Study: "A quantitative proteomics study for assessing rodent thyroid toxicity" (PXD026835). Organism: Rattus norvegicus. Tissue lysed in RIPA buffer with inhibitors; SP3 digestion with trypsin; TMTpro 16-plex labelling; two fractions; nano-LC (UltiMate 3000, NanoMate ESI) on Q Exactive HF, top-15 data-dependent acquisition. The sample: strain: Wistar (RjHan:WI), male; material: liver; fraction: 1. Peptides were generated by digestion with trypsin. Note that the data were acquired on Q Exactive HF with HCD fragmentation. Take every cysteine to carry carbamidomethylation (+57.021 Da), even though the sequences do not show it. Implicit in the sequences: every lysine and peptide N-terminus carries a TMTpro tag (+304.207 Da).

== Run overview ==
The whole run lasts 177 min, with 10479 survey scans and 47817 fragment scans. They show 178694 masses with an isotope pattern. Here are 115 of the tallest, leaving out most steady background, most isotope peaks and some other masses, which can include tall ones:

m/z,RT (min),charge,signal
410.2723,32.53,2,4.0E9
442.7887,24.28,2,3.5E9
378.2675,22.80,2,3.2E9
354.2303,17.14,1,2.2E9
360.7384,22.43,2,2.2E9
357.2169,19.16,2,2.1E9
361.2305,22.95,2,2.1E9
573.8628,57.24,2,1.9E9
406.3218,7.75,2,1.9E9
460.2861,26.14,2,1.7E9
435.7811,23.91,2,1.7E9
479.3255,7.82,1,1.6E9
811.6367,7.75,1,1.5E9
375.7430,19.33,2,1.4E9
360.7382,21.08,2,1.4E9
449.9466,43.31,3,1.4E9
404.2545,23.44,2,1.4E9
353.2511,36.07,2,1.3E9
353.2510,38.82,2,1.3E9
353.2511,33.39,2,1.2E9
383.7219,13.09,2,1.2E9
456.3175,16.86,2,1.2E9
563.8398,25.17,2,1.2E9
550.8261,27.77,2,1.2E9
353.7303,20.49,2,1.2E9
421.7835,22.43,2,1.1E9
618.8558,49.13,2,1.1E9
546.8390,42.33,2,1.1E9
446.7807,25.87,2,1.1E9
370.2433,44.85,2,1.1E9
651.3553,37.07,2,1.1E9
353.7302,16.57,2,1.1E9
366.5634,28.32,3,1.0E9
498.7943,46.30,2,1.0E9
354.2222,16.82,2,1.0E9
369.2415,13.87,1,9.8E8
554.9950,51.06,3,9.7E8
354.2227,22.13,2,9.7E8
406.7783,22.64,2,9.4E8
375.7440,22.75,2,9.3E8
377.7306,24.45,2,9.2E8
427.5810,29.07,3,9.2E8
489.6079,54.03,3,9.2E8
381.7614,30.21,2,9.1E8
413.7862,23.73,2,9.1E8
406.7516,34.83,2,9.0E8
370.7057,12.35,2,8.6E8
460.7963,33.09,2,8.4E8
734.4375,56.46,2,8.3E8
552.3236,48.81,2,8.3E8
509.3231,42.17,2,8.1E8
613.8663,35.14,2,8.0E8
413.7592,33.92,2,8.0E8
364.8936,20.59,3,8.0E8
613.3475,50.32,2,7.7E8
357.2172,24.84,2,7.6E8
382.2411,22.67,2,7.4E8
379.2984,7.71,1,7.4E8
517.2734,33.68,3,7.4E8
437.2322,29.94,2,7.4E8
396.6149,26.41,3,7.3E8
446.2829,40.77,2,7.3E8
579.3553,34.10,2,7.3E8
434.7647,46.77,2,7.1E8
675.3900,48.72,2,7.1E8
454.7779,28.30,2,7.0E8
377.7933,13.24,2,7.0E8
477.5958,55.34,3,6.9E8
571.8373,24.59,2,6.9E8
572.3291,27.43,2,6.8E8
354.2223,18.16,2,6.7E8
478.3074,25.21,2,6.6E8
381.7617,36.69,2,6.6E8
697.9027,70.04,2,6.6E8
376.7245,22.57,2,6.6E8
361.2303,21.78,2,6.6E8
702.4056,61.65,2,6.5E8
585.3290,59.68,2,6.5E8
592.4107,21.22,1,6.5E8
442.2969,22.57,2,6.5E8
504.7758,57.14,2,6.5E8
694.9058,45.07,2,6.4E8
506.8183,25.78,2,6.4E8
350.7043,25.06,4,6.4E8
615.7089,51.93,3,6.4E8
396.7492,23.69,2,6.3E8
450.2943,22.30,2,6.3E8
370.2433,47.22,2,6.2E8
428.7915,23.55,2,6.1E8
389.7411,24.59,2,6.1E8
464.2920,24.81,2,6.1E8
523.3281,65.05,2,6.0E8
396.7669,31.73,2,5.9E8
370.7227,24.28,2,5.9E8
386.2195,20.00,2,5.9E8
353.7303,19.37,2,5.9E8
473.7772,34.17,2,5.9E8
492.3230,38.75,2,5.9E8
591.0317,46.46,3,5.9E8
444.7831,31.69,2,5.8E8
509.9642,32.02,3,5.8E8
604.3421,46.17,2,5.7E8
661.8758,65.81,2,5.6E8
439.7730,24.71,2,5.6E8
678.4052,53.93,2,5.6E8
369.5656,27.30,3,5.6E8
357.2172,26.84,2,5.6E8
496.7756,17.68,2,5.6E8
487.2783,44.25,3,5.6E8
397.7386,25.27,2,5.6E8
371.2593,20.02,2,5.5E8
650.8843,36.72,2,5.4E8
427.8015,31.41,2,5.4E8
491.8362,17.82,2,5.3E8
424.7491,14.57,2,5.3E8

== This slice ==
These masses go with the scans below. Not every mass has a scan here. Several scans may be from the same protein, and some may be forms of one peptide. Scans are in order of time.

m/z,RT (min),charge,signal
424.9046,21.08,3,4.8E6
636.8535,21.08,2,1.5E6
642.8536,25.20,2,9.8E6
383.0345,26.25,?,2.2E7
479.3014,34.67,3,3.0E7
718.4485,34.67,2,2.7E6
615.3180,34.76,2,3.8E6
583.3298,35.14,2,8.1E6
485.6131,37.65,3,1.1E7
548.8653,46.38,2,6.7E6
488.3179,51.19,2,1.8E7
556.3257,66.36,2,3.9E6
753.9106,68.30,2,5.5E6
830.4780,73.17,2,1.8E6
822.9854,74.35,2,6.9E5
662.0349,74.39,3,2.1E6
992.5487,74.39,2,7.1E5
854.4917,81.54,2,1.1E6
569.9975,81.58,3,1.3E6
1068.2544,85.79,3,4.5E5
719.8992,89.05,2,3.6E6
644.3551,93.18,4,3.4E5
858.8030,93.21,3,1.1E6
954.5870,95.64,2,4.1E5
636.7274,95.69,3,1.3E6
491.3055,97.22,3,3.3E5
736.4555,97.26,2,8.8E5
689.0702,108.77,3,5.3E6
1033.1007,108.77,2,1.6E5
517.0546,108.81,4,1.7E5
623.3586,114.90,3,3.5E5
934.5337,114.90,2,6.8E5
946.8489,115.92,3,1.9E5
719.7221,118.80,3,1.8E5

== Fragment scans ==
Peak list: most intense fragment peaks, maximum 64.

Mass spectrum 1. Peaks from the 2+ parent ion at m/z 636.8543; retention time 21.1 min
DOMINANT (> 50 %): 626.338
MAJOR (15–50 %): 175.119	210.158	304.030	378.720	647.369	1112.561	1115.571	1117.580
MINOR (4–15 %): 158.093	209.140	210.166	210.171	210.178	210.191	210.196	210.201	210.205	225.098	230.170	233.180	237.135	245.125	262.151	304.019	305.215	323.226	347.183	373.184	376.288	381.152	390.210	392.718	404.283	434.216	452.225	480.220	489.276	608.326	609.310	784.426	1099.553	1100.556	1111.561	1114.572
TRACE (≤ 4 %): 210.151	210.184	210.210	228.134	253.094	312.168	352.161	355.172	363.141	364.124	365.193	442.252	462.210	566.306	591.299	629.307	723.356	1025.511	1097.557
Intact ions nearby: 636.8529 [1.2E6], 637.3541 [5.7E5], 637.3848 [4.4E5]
Candidates, best first:
#1 VQDHVQSR, confident
Interpreted peaks: y1-NH3+ 158.093 | y1+ 175.119 | int. HV-CO 209.140 | int. DH-CO 225.098 | int. VQ 228.134 | int. HV 237.135 | y2-NH3+ 245.125 | int. DH 253.094 | y2+ 262.151 | whole tag 305.215 | int. DHV 352.161 | int. HVQ 365.193 | y3-NH3+ 373.184 | a1+ 376.288 | int. QDH 381.152 | y3+ 390.210 | b4++ 392.718 | b1+ 404.283 | b5++ 442.252 | int. HVQS 452.225 | int. QDHV 480.220 | y4+ 489.276 | y5-H2O+ 608.326 | y5-NH3+ 609.310 | y5+ 626.338 | b3+ 647.369 | y6-H2O+ 723.356 | b4+ 784.426

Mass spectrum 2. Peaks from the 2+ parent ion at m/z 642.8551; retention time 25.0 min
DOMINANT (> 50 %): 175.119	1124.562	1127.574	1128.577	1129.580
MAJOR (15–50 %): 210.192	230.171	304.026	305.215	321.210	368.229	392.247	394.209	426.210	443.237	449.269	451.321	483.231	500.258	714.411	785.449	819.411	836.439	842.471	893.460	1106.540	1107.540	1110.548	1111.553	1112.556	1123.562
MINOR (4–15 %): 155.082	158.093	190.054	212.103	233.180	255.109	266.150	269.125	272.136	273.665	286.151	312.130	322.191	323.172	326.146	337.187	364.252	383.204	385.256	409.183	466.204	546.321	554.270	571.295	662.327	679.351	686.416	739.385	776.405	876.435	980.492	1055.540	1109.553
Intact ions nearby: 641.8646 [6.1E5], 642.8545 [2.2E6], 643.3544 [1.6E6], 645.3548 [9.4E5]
Candidates, best first:
#1 SGPPAAGPGNR, confident
Interpreted peaks: y1-NH3+ 158.093 | y1+ 175.119 | int. GPG 212.103 | int. PPA 266.150 | int. PGN 269.125 | y2-NH3+ 272.136 | y6++ 286.151 | whole tag 305.215 | int. GPPA 323.172 | int. GPGN 326.146 | int. PPAA 337.187 | a1+ 364.252 | b1+ 392.247 | int. PPAAG 394.209 | y4-NH3+ 426.210 | y4+ 443.237 | b2+ 449.269 | y5-NH3+ 483.231 | y5+ 500.258 | b3+ 546.321 | y6-NH3+ 554.270 | y6+ 571.295 | a5+ 686.416 | b5+ 714.411 | y8+ 739.385 | b6+ 785.449 | y9-NH3+ 819.411 | y9+ 836.439 | b7+ 842.471 | y10-NH3+ 876.435 | y10+ 893.460

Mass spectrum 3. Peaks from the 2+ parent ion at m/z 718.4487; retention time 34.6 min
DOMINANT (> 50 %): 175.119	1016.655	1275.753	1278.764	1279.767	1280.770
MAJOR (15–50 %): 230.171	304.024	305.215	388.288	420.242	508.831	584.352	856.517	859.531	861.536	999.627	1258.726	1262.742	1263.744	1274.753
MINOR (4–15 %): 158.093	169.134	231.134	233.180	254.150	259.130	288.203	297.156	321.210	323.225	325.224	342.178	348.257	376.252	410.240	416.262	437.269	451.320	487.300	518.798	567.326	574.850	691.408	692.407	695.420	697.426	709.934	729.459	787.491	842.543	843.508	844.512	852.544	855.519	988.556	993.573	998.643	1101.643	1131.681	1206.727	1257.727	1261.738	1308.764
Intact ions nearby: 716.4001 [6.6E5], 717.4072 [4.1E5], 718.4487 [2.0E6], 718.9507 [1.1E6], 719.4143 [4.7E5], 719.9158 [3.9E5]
Candidates, best first:
#1 DKPAQIR, confident
Interpreted peaks: y1-NH3+ 158.093 | y1+ 175.119 | y2+ 288.203 | int. PAQ 297.156 | whole tag 305.215 | int. PAQI 410.240 | y3+ 416.262 | b1+ 420.242 | y4+ 487.300 | y6++ 508.831 | y5-NH3+ 567.326 | b5++ 574.850 | y5+ 584.352 | precursor-NH3++ 709.934 | int. KPAQ 729.459 | b2+ 852.544 | y6-NH3+ 999.627 | y6+ 1016.655

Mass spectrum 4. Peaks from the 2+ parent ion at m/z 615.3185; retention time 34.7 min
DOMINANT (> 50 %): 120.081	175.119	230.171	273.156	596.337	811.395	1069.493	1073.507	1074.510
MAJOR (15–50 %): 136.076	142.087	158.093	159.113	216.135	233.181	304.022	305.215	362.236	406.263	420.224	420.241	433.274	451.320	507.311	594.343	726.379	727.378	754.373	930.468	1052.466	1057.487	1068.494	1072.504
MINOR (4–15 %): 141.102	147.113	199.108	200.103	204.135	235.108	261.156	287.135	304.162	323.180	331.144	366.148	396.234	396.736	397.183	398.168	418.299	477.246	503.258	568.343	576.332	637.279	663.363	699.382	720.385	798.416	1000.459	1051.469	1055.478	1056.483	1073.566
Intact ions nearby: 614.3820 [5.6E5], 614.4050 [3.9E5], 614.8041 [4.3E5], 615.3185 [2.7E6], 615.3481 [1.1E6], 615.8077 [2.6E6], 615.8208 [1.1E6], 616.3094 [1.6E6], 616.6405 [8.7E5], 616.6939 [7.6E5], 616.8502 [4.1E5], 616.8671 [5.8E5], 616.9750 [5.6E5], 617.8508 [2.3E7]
Candidates, best first:
#1 GAYMAQER, confident
Interpreted peaks: Imm-Y 136.076 | y1-NH3+ 158.093 | y1+ 175.119 | y2-NH3+ 287.135 | y2+ 304.162 | whole tag 305.215 | int. MAQ 331.144 | b1+ 362.236 | int. AYM 366.148 | b2+ 433.274 | y4+ 503.258 | a3+ 568.343 | b3+ 596.337 | a4+ 699.382 | b4+ 727.378 | b5+ 798.416

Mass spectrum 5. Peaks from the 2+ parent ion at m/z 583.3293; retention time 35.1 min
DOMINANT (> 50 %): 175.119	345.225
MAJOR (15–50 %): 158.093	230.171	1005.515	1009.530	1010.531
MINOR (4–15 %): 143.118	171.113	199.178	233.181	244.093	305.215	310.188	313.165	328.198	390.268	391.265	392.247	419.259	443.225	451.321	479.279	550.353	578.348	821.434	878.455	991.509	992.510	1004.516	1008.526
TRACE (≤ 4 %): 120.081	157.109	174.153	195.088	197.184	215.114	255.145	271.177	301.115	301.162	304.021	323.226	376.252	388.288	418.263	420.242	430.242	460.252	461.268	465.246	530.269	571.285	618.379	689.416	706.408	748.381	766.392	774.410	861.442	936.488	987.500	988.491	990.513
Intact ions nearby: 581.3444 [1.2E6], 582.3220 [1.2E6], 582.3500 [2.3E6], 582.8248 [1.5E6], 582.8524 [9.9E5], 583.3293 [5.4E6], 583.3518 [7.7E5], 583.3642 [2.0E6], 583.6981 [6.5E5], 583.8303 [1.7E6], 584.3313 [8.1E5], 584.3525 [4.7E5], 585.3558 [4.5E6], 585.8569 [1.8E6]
Candidates, best first:
#1 SSVQDGLR, confident
Interpreted peaks: int. GL-CO 143.118 | y1-H2O+ 157.109 | y1-NH3+ 158.093 | int. GL 171.113 | y1+ 175.119 | int. QD 244.093 | y2-NH3+ 271.177 | int. QDG 301.115 | whole tag 305.215 | y3-NH3+ 328.198 | y3+ 345.225 | b1+ 392.247 | y4-NH3+ 443.225 | y4+ 460.252 | b2-H2O+ 461.268 | b2+ 479.279 | a3+ 550.353 | y5-NH3+ 571.285 | b3+ 578.348 | b4+ 706.408 | y7+ 774.410 | b5+ 821.434 | b6+ 878.455

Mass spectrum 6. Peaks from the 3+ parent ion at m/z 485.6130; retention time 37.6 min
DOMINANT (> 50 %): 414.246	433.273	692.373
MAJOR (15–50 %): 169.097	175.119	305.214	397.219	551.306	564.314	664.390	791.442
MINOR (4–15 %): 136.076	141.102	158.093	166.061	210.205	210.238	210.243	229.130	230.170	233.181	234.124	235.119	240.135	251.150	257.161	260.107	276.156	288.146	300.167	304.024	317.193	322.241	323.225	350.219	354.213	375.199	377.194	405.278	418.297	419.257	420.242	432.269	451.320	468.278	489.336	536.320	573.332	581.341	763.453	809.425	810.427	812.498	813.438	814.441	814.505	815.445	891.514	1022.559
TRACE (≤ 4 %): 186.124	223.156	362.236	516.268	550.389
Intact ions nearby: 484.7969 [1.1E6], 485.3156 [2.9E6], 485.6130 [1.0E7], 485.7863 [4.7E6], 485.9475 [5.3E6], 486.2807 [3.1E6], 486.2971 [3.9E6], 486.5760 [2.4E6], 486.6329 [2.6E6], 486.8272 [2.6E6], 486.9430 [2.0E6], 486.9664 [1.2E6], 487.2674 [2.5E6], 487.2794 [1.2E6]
Candidates, best first:
#1 QMQVLHPAAR, confident
Interpreted peaks: int. PA-CO 141.102 | y1-NH3+ 158.093 | int. PA 169.097 | y1+ 175.119 | int. LH-CO 223.156 | y2-NH3+ 229.130 | int. HP 235.119 | int. PAA 240.135 | int. LH 251.150 | int. MQ 260.107 | y5++ 276.156 | y3-NH3+ 300.167 | whole tag 305.214 | y3+ 317.193 | int. VLH 350.219 | int. HPAA 377.194 | y4-NH3+ 397.219 | a1+ 405.278 | y4+ 414.246 | b1+ 433.273 | a2+ 536.320 | y5+ 551.306 | b2+ 564.314 | y6+ 664.390 | b3+ 692.373 | y7+ 763.453 | b4+ 791.442 | y8+ 891.514 | y9+ 1022.559

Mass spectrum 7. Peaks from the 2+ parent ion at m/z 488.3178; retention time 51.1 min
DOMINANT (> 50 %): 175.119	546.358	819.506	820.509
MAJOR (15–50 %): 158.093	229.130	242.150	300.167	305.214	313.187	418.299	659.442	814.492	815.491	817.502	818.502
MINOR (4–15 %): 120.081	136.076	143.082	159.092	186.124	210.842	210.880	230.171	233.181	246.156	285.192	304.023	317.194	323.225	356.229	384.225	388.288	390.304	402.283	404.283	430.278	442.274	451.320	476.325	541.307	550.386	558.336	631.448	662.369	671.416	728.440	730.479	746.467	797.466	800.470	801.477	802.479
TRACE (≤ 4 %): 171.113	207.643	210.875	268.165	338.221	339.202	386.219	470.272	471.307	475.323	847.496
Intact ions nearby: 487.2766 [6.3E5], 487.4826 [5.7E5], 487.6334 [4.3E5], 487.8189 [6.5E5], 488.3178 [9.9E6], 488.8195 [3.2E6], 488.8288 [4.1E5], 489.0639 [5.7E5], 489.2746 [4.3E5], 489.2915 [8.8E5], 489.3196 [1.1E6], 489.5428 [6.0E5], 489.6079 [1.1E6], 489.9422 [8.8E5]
Candidates, best first:
#1 LAGLAAR, fairly confident
Interpreted peaks: y1-NH3+ 158.093 | y1+ 175.119 | y2-NH3+ 229.130 | int. AGL 242.150 | y2+ 246.156 | y3-NH3+ 300.167 | whole tag 305.214 | int. AGLA 313.187 | y3+ 317.194 | a1+ 390.304 | b1+ 418.299 | y4+ 430.278 | y5-NH3+ 470.272 | y6-NH3+ 541.307 | b3+ 546.358 | y6+ 558.336 | a4+ 631.448 | b4+ 659.442 | b5+ 730.479

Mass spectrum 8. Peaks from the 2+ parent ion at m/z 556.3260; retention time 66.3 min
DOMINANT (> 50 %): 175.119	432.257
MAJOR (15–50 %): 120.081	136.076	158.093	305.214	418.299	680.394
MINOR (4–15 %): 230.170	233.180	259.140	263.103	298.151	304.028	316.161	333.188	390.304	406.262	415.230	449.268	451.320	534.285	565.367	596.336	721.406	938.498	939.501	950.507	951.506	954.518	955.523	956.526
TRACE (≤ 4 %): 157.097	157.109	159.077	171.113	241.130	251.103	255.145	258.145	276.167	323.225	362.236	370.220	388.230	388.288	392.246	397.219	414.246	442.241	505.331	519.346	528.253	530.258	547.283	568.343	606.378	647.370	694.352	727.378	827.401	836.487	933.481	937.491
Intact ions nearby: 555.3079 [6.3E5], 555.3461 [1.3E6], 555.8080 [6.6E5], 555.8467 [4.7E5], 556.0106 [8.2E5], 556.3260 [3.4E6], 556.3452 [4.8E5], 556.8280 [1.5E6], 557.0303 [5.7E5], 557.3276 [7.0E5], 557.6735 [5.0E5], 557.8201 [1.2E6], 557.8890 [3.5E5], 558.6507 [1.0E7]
Candidates, best first:
#1 IFDVGTR, confident
Interpreted peaks: Imm-F 120.081 | int. VG 157.097 | y1-H2O+ 157.109 | y1-NH3+ 158.093 | int. GT 159.077 | y1+ 175.119 | int. VGT 258.145 | y2-NH3+ 259.140 | int. FD 263.103 | y2+ 276.167 | whole tag 305.214 | y3-NH3+ 316.161 | y3+ 333.188 | a1+ 390.304 | y4-H2O+ 414.246 | y4-NH3+ 415.230 | b1+ 418.299 | y4+ 432.257 | y5-NH3+ 530.258 | y5+ 547.283 | b2+ 565.367 | b3+ 680.394 | y6+ 694.352 | b5+ 836.487

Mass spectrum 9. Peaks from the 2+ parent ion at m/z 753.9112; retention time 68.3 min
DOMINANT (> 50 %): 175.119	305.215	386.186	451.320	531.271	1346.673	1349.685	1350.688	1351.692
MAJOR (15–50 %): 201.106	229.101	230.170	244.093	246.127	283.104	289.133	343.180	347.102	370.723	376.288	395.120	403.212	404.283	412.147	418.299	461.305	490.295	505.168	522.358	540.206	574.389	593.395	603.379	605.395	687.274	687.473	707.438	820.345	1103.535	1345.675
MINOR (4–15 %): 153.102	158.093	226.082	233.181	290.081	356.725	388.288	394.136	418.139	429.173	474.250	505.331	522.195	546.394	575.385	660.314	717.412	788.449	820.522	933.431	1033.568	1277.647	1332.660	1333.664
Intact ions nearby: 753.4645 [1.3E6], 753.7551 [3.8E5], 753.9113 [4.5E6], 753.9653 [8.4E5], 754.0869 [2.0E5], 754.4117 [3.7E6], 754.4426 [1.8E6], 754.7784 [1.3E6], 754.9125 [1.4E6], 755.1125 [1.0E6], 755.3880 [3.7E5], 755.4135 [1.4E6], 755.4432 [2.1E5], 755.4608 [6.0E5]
Candidates, best first:
#1 VGLICEGAPMR, confident
Interpreted peaks: y1-NH3+ 158.093 | y1+ 175.119 | y2-NH3+ 289.133 | whole tag 305.215 | int. CEG 347.102 | a1+ 376.288 | y3-NH3+ 386.186 | y3+ 403.212 | b1+ 404.283 | int. CEGA 418.139 | b2+ 461.305 | y4+ 474.250 | y5+ 531.271 | a3+ 546.394 | b3+ 574.389 | y6+ 660.314 | b4+ 687.473 | y7+ 820.345 | y8+ 933.431 | b7+ 1033.568 | y10+ 1103.535

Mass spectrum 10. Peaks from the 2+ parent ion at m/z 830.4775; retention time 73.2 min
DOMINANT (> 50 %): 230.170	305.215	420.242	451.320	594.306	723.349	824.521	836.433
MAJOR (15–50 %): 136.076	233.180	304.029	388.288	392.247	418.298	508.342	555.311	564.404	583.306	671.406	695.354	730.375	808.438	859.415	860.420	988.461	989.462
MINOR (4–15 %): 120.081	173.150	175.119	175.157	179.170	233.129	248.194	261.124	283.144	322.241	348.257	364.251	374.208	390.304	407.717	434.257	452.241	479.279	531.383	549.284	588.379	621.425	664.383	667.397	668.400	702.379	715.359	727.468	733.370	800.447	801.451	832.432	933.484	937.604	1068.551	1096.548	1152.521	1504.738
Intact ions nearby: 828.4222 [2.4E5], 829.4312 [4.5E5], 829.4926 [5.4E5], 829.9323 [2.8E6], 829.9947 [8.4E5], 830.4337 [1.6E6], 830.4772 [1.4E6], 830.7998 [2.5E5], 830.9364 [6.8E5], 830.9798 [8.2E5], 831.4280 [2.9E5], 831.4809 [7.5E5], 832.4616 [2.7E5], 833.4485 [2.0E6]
Candidates, best first:
#1 SSDELPYLK, confident
Interpreted peaks: Imm-Y 136.076 | whole tag 305.215 | a1+ 364.251 | int. LPY 374.208 | b1+ 392.247 | y1+ 451.320 | b2+ 479.279 | y2+ 564.404 | b3+ 594.306 | a4+ 695.354 | b4+ 723.349 | y3+ 727.468 | a5+ 808.438 | y4+ 824.521 | b5+ 836.433 | b6+ 933.484 | y5+ 937.604 | a7+ 1068.551 | b7+ 1096.548
Likely also present: DYFEEYGK (2+), giving y2+ 508.342 | b2+ 583.306 | y3+ 671.406 | b3+ 730.375 | y4+ 800.447 | b4+ 859.415 | b5+ 988.461

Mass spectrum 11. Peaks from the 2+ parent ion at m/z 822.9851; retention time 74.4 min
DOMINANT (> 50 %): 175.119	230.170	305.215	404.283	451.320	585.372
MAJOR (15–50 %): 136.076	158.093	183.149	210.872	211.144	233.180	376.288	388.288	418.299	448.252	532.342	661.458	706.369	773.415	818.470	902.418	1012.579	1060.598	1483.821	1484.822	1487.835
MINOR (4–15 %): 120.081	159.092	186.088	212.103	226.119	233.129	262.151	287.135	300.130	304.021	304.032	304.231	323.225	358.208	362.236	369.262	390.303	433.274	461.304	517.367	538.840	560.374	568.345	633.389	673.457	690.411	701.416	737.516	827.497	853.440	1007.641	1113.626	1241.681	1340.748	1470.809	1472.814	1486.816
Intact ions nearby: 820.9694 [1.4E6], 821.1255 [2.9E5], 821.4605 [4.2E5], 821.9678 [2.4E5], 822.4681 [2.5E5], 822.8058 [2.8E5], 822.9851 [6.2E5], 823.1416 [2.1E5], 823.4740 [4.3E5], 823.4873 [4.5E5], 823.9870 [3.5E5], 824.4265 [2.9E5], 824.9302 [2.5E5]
Candidates, best first:
#1 VQTGQLEPLLSR, confident
Interpreted peaks: y1-NH3+ 158.093 | y1+ 175.119 | y2+ 262.151 | int. QTG 287.135 | whole tag 305.215 | y3-NH3+ 358.208 | a1+ 376.288 | b1+ 404.283 | b2+ 532.342 | y5-NH3+ 568.345 | y5+ 585.372 | b3+ 633.389 | b4+ 690.411 | b5+ 818.470 | y7+ 827.497 | y9+ 1012.579 | b7+ 1060.598 | y10+ 1113.626 | y11+ 1241.681

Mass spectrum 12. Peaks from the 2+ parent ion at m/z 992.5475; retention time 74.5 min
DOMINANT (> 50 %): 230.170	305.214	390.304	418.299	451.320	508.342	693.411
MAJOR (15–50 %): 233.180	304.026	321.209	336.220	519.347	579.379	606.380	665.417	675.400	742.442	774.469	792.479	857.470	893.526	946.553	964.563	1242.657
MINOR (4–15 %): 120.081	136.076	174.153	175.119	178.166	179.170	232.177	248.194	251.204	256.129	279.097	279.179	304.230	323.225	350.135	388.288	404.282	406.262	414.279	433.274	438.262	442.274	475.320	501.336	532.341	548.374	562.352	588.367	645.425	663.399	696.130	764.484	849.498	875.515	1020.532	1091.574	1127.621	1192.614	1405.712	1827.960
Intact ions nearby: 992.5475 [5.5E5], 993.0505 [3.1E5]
Candidates, best first:
#1 LTSSVTAYDYAGK, confident
Interpreted peaks: Imm-Y 136.076 | int. YD 279.097 | whole tag 305.214 | int. AYD 350.135 | a1+ 390.304 | b1+ 418.299 | y1+ 451.320 | b2-H2O+ 501.336 | y2+ 508.342 | b2+ 519.347 | y3-NH3+ 562.352 | y3+ 579.379 | b3-H2O+ 588.367 | b3+ 606.380 | a4+ 665.417 | b4-H2O+ 675.400 | b4+ 693.411 | y4+ 742.442 | a5+ 764.484 | b5-H2O+ 774.469 | b5+ 792.479 | y5+ 857.470 | b6-H2O+ 875.515 | b6+ 893.526 | b7-H2O+ 946.553 | b7+ 964.563 | y6+ 1020.532 | y7+ 1091.574 | b8+ 1127.621 | y8+ 1192.614 | b9+ 1242.657 | b10+ 1405.712

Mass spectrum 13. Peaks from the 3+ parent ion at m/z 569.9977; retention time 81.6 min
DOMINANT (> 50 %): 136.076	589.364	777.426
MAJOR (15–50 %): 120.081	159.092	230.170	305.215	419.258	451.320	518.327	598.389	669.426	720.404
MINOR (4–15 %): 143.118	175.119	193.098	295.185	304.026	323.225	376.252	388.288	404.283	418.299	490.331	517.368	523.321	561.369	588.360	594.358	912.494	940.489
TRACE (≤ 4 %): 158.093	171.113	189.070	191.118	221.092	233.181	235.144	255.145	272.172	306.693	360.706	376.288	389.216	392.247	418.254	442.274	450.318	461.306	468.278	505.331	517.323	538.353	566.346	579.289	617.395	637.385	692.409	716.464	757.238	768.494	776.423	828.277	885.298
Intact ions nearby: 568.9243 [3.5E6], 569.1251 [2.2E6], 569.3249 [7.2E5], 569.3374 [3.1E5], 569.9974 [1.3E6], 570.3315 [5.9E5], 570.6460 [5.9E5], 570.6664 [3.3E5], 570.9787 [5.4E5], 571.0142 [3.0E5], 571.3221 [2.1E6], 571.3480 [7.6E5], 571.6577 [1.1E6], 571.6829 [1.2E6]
Candidates, best first:
#1 NVAMGYVAFK, confident
Interpreted peaks: Imm-F 120.081 | Imm-Y 136.076 | int. VA-CO 143.118 | int. VA 171.113 | int. MG 189.070 | int. GY-CO 193.098 | int. GY 221.092 | whole tag 305.215 | b1+ 419.258 | y1+ 451.320 | a2+ 490.331 | b2+ 518.327 | a3+ 561.369 | b3+ 589.364 | y2+ 598.389 | y3+ 669.426 | a4+ 692.409 | b4+ 720.404 | y4+ 768.494 | b5+ 777.426 | a6+ 912.494 | b6+ 940.489

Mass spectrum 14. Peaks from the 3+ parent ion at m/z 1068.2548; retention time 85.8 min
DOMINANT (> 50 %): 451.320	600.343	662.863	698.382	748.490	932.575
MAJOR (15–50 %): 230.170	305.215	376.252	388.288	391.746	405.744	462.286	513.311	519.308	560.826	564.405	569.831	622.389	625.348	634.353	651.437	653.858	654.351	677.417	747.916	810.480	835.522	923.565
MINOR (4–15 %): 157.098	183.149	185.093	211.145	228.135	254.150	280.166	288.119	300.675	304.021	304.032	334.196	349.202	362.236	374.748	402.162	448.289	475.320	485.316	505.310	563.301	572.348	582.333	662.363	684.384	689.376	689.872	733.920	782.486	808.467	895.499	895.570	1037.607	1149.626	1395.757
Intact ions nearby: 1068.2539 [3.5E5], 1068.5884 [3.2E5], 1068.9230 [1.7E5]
Candidates, best first:
#1 AHSPILNTEGAVIGTVTSGCPSPSLK at M+1, confident
Interpreted peaks: int. SP-CO 157.098 | int. PI-CO 183.149 | int. SP 185.093 | int. PI 211.145 | int. LN 228.135 | int. TEG 288.119 | b3++ 300.675 | whole tag 305.215 | b4++ 349.202 | y4++ 374.748 | b1+ 376.252 | int. NTEG 402.162 | b5++ 405.744 | y1+ 451.320 | b6++ 462.286 | a2+ 485.316 | b2+ 513.311 | b7++ 519.308 | b8-H2O++ 560.826 | y2+ 564.405 | b8++ 569.831 | a3+ 572.348 | b3-H2O+ 582.333 | b3+ 600.343 | b9-H2O++ 625.348 | b9++ 634.353 | y3+ 651.437 | b10-H2O++ 653.858 | b10-NH3++ 654.351 | b10++ 662.863 | b11-H2O++ 689.376 | b11-NH3++ 689.872 | b11++ 698.382 | b12++ 747.916 | y4+ 748.490 | a5+ 782.486 | b5+ 810.480 | y5+ 835.522 | a6+ 895.570 | b6+ 923.565 | y6+ 932.575 | b7+ 1037.607 | y8+ 1149.626 | b11+ 1395.757

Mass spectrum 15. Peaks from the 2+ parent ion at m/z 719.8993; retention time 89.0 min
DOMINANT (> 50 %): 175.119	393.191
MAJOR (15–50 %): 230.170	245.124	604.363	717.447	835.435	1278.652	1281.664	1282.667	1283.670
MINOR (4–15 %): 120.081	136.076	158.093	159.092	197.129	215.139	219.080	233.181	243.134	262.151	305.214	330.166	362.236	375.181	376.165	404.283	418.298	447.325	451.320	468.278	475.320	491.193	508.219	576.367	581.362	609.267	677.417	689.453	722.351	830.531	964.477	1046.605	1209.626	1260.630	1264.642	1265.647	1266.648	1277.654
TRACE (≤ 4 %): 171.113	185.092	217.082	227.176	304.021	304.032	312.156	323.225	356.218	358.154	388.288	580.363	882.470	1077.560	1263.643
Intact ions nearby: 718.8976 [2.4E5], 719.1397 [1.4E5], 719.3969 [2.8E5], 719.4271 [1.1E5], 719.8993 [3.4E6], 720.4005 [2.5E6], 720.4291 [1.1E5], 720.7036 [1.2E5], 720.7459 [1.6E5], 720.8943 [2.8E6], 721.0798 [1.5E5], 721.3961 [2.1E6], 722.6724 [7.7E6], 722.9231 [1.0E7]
Candidates, best first:
#1 GLEILTDMSR, confident
Interpreted peaks: y1-NH3+ 158.093 | y1+ 175.119 | int. LT-H2O 197.129 | int. LT 215.139 | int. TD 217.082 | int. MS 219.080 | int. IL 227.176 | int. LE 243.134 | y2-NH3+ 245.124 | y2+ 262.151 | whole tag 305.214 | int. LTD-H2O 312.156 | int. LTD 330.166 | int. LEI 356.218 | b1+ 362.236 | y3-H2O+ 375.181 | y3-NH3+ 376.165 | y3+ 393.191 | a2+ 447.325 | b2+ 475.320 | y4-NH3+ 491.193 | y4+ 508.219 | a3+ 576.367 | b3+ 604.363 | y5+ 609.267 | a4+ 689.453 | b4+ 717.447 | y6+ 722.351 | b5+ 830.531 | y7+ 835.435 | y8+ 964.477 | b7+ 1046.605 | y9+ 1077.560

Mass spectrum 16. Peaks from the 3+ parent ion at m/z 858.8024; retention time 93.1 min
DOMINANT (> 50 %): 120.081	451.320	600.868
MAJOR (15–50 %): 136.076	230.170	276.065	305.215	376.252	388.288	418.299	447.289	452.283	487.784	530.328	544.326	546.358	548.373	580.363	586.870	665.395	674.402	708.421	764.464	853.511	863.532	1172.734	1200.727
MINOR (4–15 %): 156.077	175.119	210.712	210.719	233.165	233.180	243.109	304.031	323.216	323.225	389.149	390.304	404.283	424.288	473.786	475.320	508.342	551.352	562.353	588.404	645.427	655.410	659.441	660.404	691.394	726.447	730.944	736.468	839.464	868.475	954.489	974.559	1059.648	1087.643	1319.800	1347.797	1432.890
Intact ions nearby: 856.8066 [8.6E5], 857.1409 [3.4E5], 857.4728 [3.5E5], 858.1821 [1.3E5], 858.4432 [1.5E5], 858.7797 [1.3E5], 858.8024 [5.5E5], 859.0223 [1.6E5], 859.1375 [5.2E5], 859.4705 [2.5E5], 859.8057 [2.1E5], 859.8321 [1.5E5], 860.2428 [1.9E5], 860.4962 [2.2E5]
Candidates, best first:
#1 IRPESSILFLCDMQEK, confident
Interpreted peaks: Imm-F 120.081 | int. CD 276.065 | whole tag 305.215 | int. LCD 389.149 | a1+ 390.304 | b1+ 418.299 | y1+ 451.320 | b6++ 487.784 | b7++ 544.326 | y2-H2O+ 562.353 | y2+ 580.363 | b8++ 600.868 | b9-H2O++ 665.395 | b9++ 674.402 | y3-NH3+ 691.394 | y3+ 708.421 | b10++ 730.944 | y4+ 839.464 | b12++ 868.475 | y5+ 954.489 | b6+ 974.559 | a7+ 1059.648 | b7+ 1087.643 | a8+ 1172.734 | b8+ 1200.727 | a9+ 1319.800 | b9+ 1347.797

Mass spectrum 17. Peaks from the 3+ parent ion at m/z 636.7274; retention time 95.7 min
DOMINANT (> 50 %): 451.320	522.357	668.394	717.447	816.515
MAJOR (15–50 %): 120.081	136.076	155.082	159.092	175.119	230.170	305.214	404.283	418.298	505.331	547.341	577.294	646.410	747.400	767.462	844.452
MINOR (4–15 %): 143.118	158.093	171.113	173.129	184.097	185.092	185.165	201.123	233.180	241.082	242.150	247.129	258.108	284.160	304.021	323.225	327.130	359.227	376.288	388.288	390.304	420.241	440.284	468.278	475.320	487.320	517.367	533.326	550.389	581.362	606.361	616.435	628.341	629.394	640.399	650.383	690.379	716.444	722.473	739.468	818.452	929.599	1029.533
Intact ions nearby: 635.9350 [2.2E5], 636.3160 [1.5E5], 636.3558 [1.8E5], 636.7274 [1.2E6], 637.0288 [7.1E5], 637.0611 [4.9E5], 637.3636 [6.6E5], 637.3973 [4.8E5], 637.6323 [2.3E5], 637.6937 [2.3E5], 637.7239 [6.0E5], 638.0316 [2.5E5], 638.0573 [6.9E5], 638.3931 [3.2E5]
Candidates, best first:
#1 LEVAVLQESIAK, confident
Interpreted peaks: whole tag 305.214 | a1+ 390.304 | b1+ 418.298 | y1+ 451.320 | y2-NH3+ 505.331 | y2+ 522.357 | b2+ 547.341 | b3+ 646.410 | b4+ 717.447 | y4+ 722.473 | b5+ 816.515 | b6+ 929.599
Likely also present: LSYVLGQPGLSLSDR (3+), giving y1+ 175.119 | y5+ 577.294 | b3+ 668.394 | y6+ 690.379 | y7+ 747.400 | b4+ 767.462 | y8+ 844.452 | y10+ 1029.533

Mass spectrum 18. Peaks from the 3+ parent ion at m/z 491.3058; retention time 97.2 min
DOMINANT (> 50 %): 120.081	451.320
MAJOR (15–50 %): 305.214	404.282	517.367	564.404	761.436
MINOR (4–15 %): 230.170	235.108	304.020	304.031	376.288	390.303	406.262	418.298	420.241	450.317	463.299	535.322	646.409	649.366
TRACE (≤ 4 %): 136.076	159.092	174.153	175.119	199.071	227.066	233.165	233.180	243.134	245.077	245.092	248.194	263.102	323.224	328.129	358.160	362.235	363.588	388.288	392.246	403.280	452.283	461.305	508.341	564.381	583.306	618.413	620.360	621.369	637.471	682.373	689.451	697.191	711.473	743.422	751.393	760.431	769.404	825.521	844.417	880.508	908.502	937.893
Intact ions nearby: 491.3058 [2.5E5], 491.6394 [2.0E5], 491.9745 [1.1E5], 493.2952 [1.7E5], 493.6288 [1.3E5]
Candidates, best first:
#1 VLEDFLK, fairly confident
Interpreted peaks: Imm-F 120.081 | int. ED-H2O 227.066 | int. DF-CO 235.108 | int. LE 243.134 | int. ED 245.077 | int. DF 263.102 | whole tag 305.214 | int. LED 358.160 | a1+ 376.288 | b1+ 404.282 | y1+ 451.320 | b2+ 517.367 | y2+ 564.404 | a3+ 618.413 | b3+ 646.409 | y3+ 711.473 | b4-H2O+ 743.422 | b4+ 761.436 | a5+ 880.508 | b5+ 908.502

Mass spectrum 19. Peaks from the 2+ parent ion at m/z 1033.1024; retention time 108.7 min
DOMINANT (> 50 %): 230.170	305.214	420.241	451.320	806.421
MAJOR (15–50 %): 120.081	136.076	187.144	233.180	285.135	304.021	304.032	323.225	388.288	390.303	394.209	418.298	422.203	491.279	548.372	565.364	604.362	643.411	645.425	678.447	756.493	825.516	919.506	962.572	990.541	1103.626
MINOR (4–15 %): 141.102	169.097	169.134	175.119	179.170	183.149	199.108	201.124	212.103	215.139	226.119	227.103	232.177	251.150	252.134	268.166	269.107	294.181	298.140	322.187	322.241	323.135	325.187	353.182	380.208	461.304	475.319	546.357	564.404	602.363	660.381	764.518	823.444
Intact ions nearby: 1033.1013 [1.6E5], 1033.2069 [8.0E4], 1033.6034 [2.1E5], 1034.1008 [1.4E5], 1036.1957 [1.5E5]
Candidates, best first:
#1 DALSDLALHFLNK, confident
Interpreted peaks: Imm-F 120.081 | whole tag 305.214 | int. ALH 322.187 | b1+ 420.241 | y1+ 451.320 | b2+ 491.279 | y2+ 565.364 | b3+ 604.362 | y3+ 678.447 | b5+ 806.421 | y4+ 825.516 | b6+ 919.506 | y5+ 962.572 | b7+ 990.541 | b8+ 1103.626

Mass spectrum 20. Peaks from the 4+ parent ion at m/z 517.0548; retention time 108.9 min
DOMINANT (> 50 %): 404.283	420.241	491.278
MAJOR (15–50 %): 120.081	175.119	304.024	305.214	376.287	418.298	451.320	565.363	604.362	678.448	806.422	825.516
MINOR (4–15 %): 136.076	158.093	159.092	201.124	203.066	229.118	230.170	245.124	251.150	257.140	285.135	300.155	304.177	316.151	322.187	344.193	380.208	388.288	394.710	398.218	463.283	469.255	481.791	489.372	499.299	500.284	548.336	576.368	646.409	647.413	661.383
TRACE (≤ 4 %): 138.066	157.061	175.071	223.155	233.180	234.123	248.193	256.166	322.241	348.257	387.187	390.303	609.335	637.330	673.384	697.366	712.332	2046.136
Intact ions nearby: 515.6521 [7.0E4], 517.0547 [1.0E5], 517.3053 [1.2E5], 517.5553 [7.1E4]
The same neutral mass as scan 19, in a different charge state and at about the same time. Recurring here: that scan's b1+, b2+, b3+, b5+, y1+, y2+, y3+ and y4+.
Candidates, best first:
#1 DALSDLALHFLNK, confident
Interpreted peaks: Imm-F 120.081 | int. SD-CO 175.071 | int. LS 201.124 | int. SD 203.066 | int. LH-CO 223.155 | int. DL 229.118 | int. LH 251.150 | int. HF-CO 257.140 | int. HF 285.135 | int. DLA 300.155 | whole tag 305.214 | int. LSD 316.151 | int. ALH 322.187 | int. ALSD 387.187 | int. LHF 398.218 | b1+ 420.241 | y1+ 451.320 | a2+ 463.283 | int. ALHF 469.255 | y5++ 481.791 | b2+ 491.278 | y2-NH3+ 548.336 | y2+ 565.363 | a3+ 576.368 | b3+ 604.362 | b4-H2O+ 673.384 | y3+ 678.448 | b5+ 806.422 | y4+ 825.516

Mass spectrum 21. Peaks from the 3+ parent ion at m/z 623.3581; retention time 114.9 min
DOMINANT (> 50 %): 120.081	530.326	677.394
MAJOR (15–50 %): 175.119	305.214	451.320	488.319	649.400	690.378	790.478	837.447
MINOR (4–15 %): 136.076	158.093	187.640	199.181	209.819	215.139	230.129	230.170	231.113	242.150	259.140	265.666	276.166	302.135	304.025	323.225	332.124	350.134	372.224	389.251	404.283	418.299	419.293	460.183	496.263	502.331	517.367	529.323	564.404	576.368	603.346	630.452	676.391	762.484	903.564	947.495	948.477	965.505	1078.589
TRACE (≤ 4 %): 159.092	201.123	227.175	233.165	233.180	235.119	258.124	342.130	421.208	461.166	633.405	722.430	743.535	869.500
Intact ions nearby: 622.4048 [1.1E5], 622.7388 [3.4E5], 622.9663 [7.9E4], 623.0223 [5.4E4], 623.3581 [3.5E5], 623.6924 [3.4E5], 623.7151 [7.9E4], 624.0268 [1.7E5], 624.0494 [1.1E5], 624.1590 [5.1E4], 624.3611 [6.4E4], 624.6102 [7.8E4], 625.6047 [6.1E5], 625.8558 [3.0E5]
Candidates, best first:
#1 PQFLLQFSDVLTR, confident
Interpreted peaks: Imm-F 120.081 | y1-NH3+ 158.093 | y1+ 175.119 | int. LL-CO 199.181 | int. LT 215.139 | int. LL 227.175 | int. LQ 242.150 | y2-NH3+ 259.140 | y2+ 276.166 | int. SDV 302.135 | whole tag 305.214 | int. FSD-H2O 332.124 | int. FSD 350.134 | y3-NH3+ 372.224 | y3+ 389.251 | y4+ 488.319 | a2+ 502.331 | b2+ 530.326 | y5+ 603.346 | a3+ 649.400 | b3+ 677.394 | y6+ 690.378 | a4+ 762.484 | b4+ 790.478 | y7+ 837.447 | b5+ 903.564 | y8-H2O+ 947.495 | y8-NH3+ 948.477 | y8+ 965.505 | y9+ 1078.589

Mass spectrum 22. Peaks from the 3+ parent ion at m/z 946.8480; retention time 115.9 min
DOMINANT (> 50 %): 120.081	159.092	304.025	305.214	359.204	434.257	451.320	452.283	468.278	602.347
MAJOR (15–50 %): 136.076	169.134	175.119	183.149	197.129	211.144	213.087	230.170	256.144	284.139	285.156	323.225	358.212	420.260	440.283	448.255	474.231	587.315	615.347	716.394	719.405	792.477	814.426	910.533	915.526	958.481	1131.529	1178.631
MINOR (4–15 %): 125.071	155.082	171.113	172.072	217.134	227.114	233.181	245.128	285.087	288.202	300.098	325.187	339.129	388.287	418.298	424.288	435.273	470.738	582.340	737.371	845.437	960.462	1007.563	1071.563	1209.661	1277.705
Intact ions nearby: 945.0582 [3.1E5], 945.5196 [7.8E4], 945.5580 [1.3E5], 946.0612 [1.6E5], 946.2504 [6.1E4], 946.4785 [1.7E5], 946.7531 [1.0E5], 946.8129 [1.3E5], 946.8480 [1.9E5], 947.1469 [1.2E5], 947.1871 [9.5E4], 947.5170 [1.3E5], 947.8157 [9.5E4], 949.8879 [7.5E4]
Candidates, best first:
#1 EPAPDSGLLGLFQGQNPLLLN(deam)SRP, fairly confident
Interpreted peaks: Imm-F 120.081 | y5-H2O++ 285.156 | whole tag 305.214 | int. NPL 325.187 | y3+ 359.204 | b1+ 434.257 | y4+ 474.231 | y5+ 587.315 | b3+ 602.347 | b5+ 814.426 | y8+ 910.533 | b7+ 958.481 | b8+ 1071.563 | y11+ 1209.661

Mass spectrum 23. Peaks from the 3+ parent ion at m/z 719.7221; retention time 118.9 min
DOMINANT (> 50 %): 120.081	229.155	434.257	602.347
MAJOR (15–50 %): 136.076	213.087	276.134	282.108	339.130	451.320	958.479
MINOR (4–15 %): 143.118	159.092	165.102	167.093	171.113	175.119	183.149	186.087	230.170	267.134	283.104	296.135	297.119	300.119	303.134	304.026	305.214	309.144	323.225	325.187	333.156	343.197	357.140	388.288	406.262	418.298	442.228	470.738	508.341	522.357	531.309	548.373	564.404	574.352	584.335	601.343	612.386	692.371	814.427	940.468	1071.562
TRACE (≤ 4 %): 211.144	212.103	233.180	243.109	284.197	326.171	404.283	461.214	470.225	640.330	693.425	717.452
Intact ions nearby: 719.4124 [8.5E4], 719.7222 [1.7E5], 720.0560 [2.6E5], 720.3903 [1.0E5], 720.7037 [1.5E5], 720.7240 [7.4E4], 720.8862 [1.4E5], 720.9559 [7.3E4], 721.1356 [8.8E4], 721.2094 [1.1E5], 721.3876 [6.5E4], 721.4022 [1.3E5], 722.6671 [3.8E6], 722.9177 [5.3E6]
Compared with scan 22, the neutral mass is about 681.38 Da lighter. Shared peaks include scan 22's b1+, b3+, b5+, b7+ and b8+. Moved by the same mass: that scan's y8+ to 229.155 (y2+ here).
Candidates, best first:
#1 EPAPDSGLLGLFQGQNPL, fairly confident
Interpreted peaks: Imm-F 120.081 | int. GL-CO 143.118 | int. GL 171.113 | int. QG 186.087 | y2-H2O+ 211.144 | int. NP 212.103 | int. PD 213.087 | y2+ 229.155 | int. QN 243.109 | int. FQ 276.134 | int. PDS-H2O 282.108 | int. GLL 284.197 | int. PDS 300.119 | whole tag 305.214 | y3-H2O+ 325.187 | y3-NH3+ 326.171 | int. FQG 333.156 | y3+ 343.197 | int. PDSG 357.140 | a1+ 406.262 | b1+ 434.257 | int. FQGQ 461.214 | int. PDSGL 470.225 | b2+ 531.309 | a3+ 574.352 | b3-H2O+ 584.335 | b3+ 602.347 | b5+ 814.427 | b7-H2O+ 940.468 | b7+ 958.479 | b8+ 1071.562

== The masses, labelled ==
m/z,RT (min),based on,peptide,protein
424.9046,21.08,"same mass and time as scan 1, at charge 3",VQDHVQSR,Pfkfb1
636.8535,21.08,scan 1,VQDHVQSR,Pfkfb1
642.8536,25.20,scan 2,SGPPAAGPGNR,Cct4
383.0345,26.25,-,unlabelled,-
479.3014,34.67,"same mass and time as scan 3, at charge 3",DKPAQIR,Cct4
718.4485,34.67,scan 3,DKPAQIR,Cct4
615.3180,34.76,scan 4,GAYMAQER,Prodh
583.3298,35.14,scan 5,SSVQDGLR,Amt
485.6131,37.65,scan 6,QMQVLHPAAR,Cct4
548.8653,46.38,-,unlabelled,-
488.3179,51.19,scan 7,LAGLAAR,Amt
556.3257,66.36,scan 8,IFDVGTR,Pfkfb1
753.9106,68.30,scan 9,VGLICEGAPMR,Amt
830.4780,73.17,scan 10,SSDELPYLK,Pfkfb1
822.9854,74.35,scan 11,VQTGQLEPLLSR,Prodh
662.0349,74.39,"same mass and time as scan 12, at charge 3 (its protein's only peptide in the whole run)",LTSSVTAYDYAGK,"Cytochrome c oxidase subunit 7A2-like, mitochondrial (A6H9M3) (rests on one peptide)"
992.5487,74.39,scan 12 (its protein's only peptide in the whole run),LTSSVTAYDYAGK,"Cytochrome c oxidase subunit 7A2-like, mitochondrial (A6H9M3) (rests on one peptide)"
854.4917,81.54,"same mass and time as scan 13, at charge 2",NVAMGYVAFK,Amt
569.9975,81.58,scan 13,NVAMGYVAFK,Amt
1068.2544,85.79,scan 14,AHSPILNTEGAVIGTVTSGCPSPSLK at M+1,Amt
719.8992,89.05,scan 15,GLEILTDMSR,Cct4
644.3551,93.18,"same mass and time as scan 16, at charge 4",IRPESSILFLCDMQEK,Isoc2a
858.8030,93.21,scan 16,IRPESSILFLCDMQEK,Isoc2a
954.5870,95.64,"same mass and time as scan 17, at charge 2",LEVAVLQESIAK,Prodh
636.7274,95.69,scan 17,LEVAVLQESIAK,Prodh
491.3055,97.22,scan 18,VLEDFLK,Pfkfb1
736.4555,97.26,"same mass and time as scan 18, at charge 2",VLEDFLK,Pfkfb1
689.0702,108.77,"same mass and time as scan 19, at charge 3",DALSDLALHFLNK,Cct4
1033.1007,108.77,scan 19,DALSDLALHFLNK,Cct4
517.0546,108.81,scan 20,DALSDLALHFLNK,Cct4
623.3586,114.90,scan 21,PQFLLQFSDVLTR,Prodh
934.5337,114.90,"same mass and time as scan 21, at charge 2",PQFLLQFSDVLTR,Prodh
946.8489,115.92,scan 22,EPAPDSGLLGLFQGQNPLLLN(deam)SRP,Isoc2a
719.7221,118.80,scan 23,EPAPDSGLLGLFQGQNPL,Isoc2a

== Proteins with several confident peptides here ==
- Scans 1, 8, 10 and 18: 4 peptides of 6-phosphofructo-2-kinase/fructose-2,6-bisphosphatase 1 (Pfkfb1, P07953). These scans cover residues 189-195, 220-226, 232-239 and 408-416 of its 471 residues.
- Scans 2, 3, 6, 15, 19 and 20: 5 peptides of T-complex protein 1 subunit delta (Cct4, Q7TPB1). These scans cover residues 9-19, 28-34, 80-89, 144-153 and 307-319 of its 539 residues.
- Scans 4, 11, 17 and 21: 4 peptides of Proline dehydrogenase (Prodh, F1MAR6). These scans cover residues 267-279, 303-314, 362-373 and 470-477 of its 626 residues.
- Scans 5, 7, 9, 13 and 14: 5 peptides of Aminomethyltransferase (Amt, Q5XI85). These scans cover residues 27-34, 255-261, 321-357 and 359-368 of its 403 residues.
- Scans 16, 22 and 23: 3 peptides of RCG22622 (Isoc2a, A6KNQ0). These scans cover residues 11-26 and 186-209 of its 209 residues.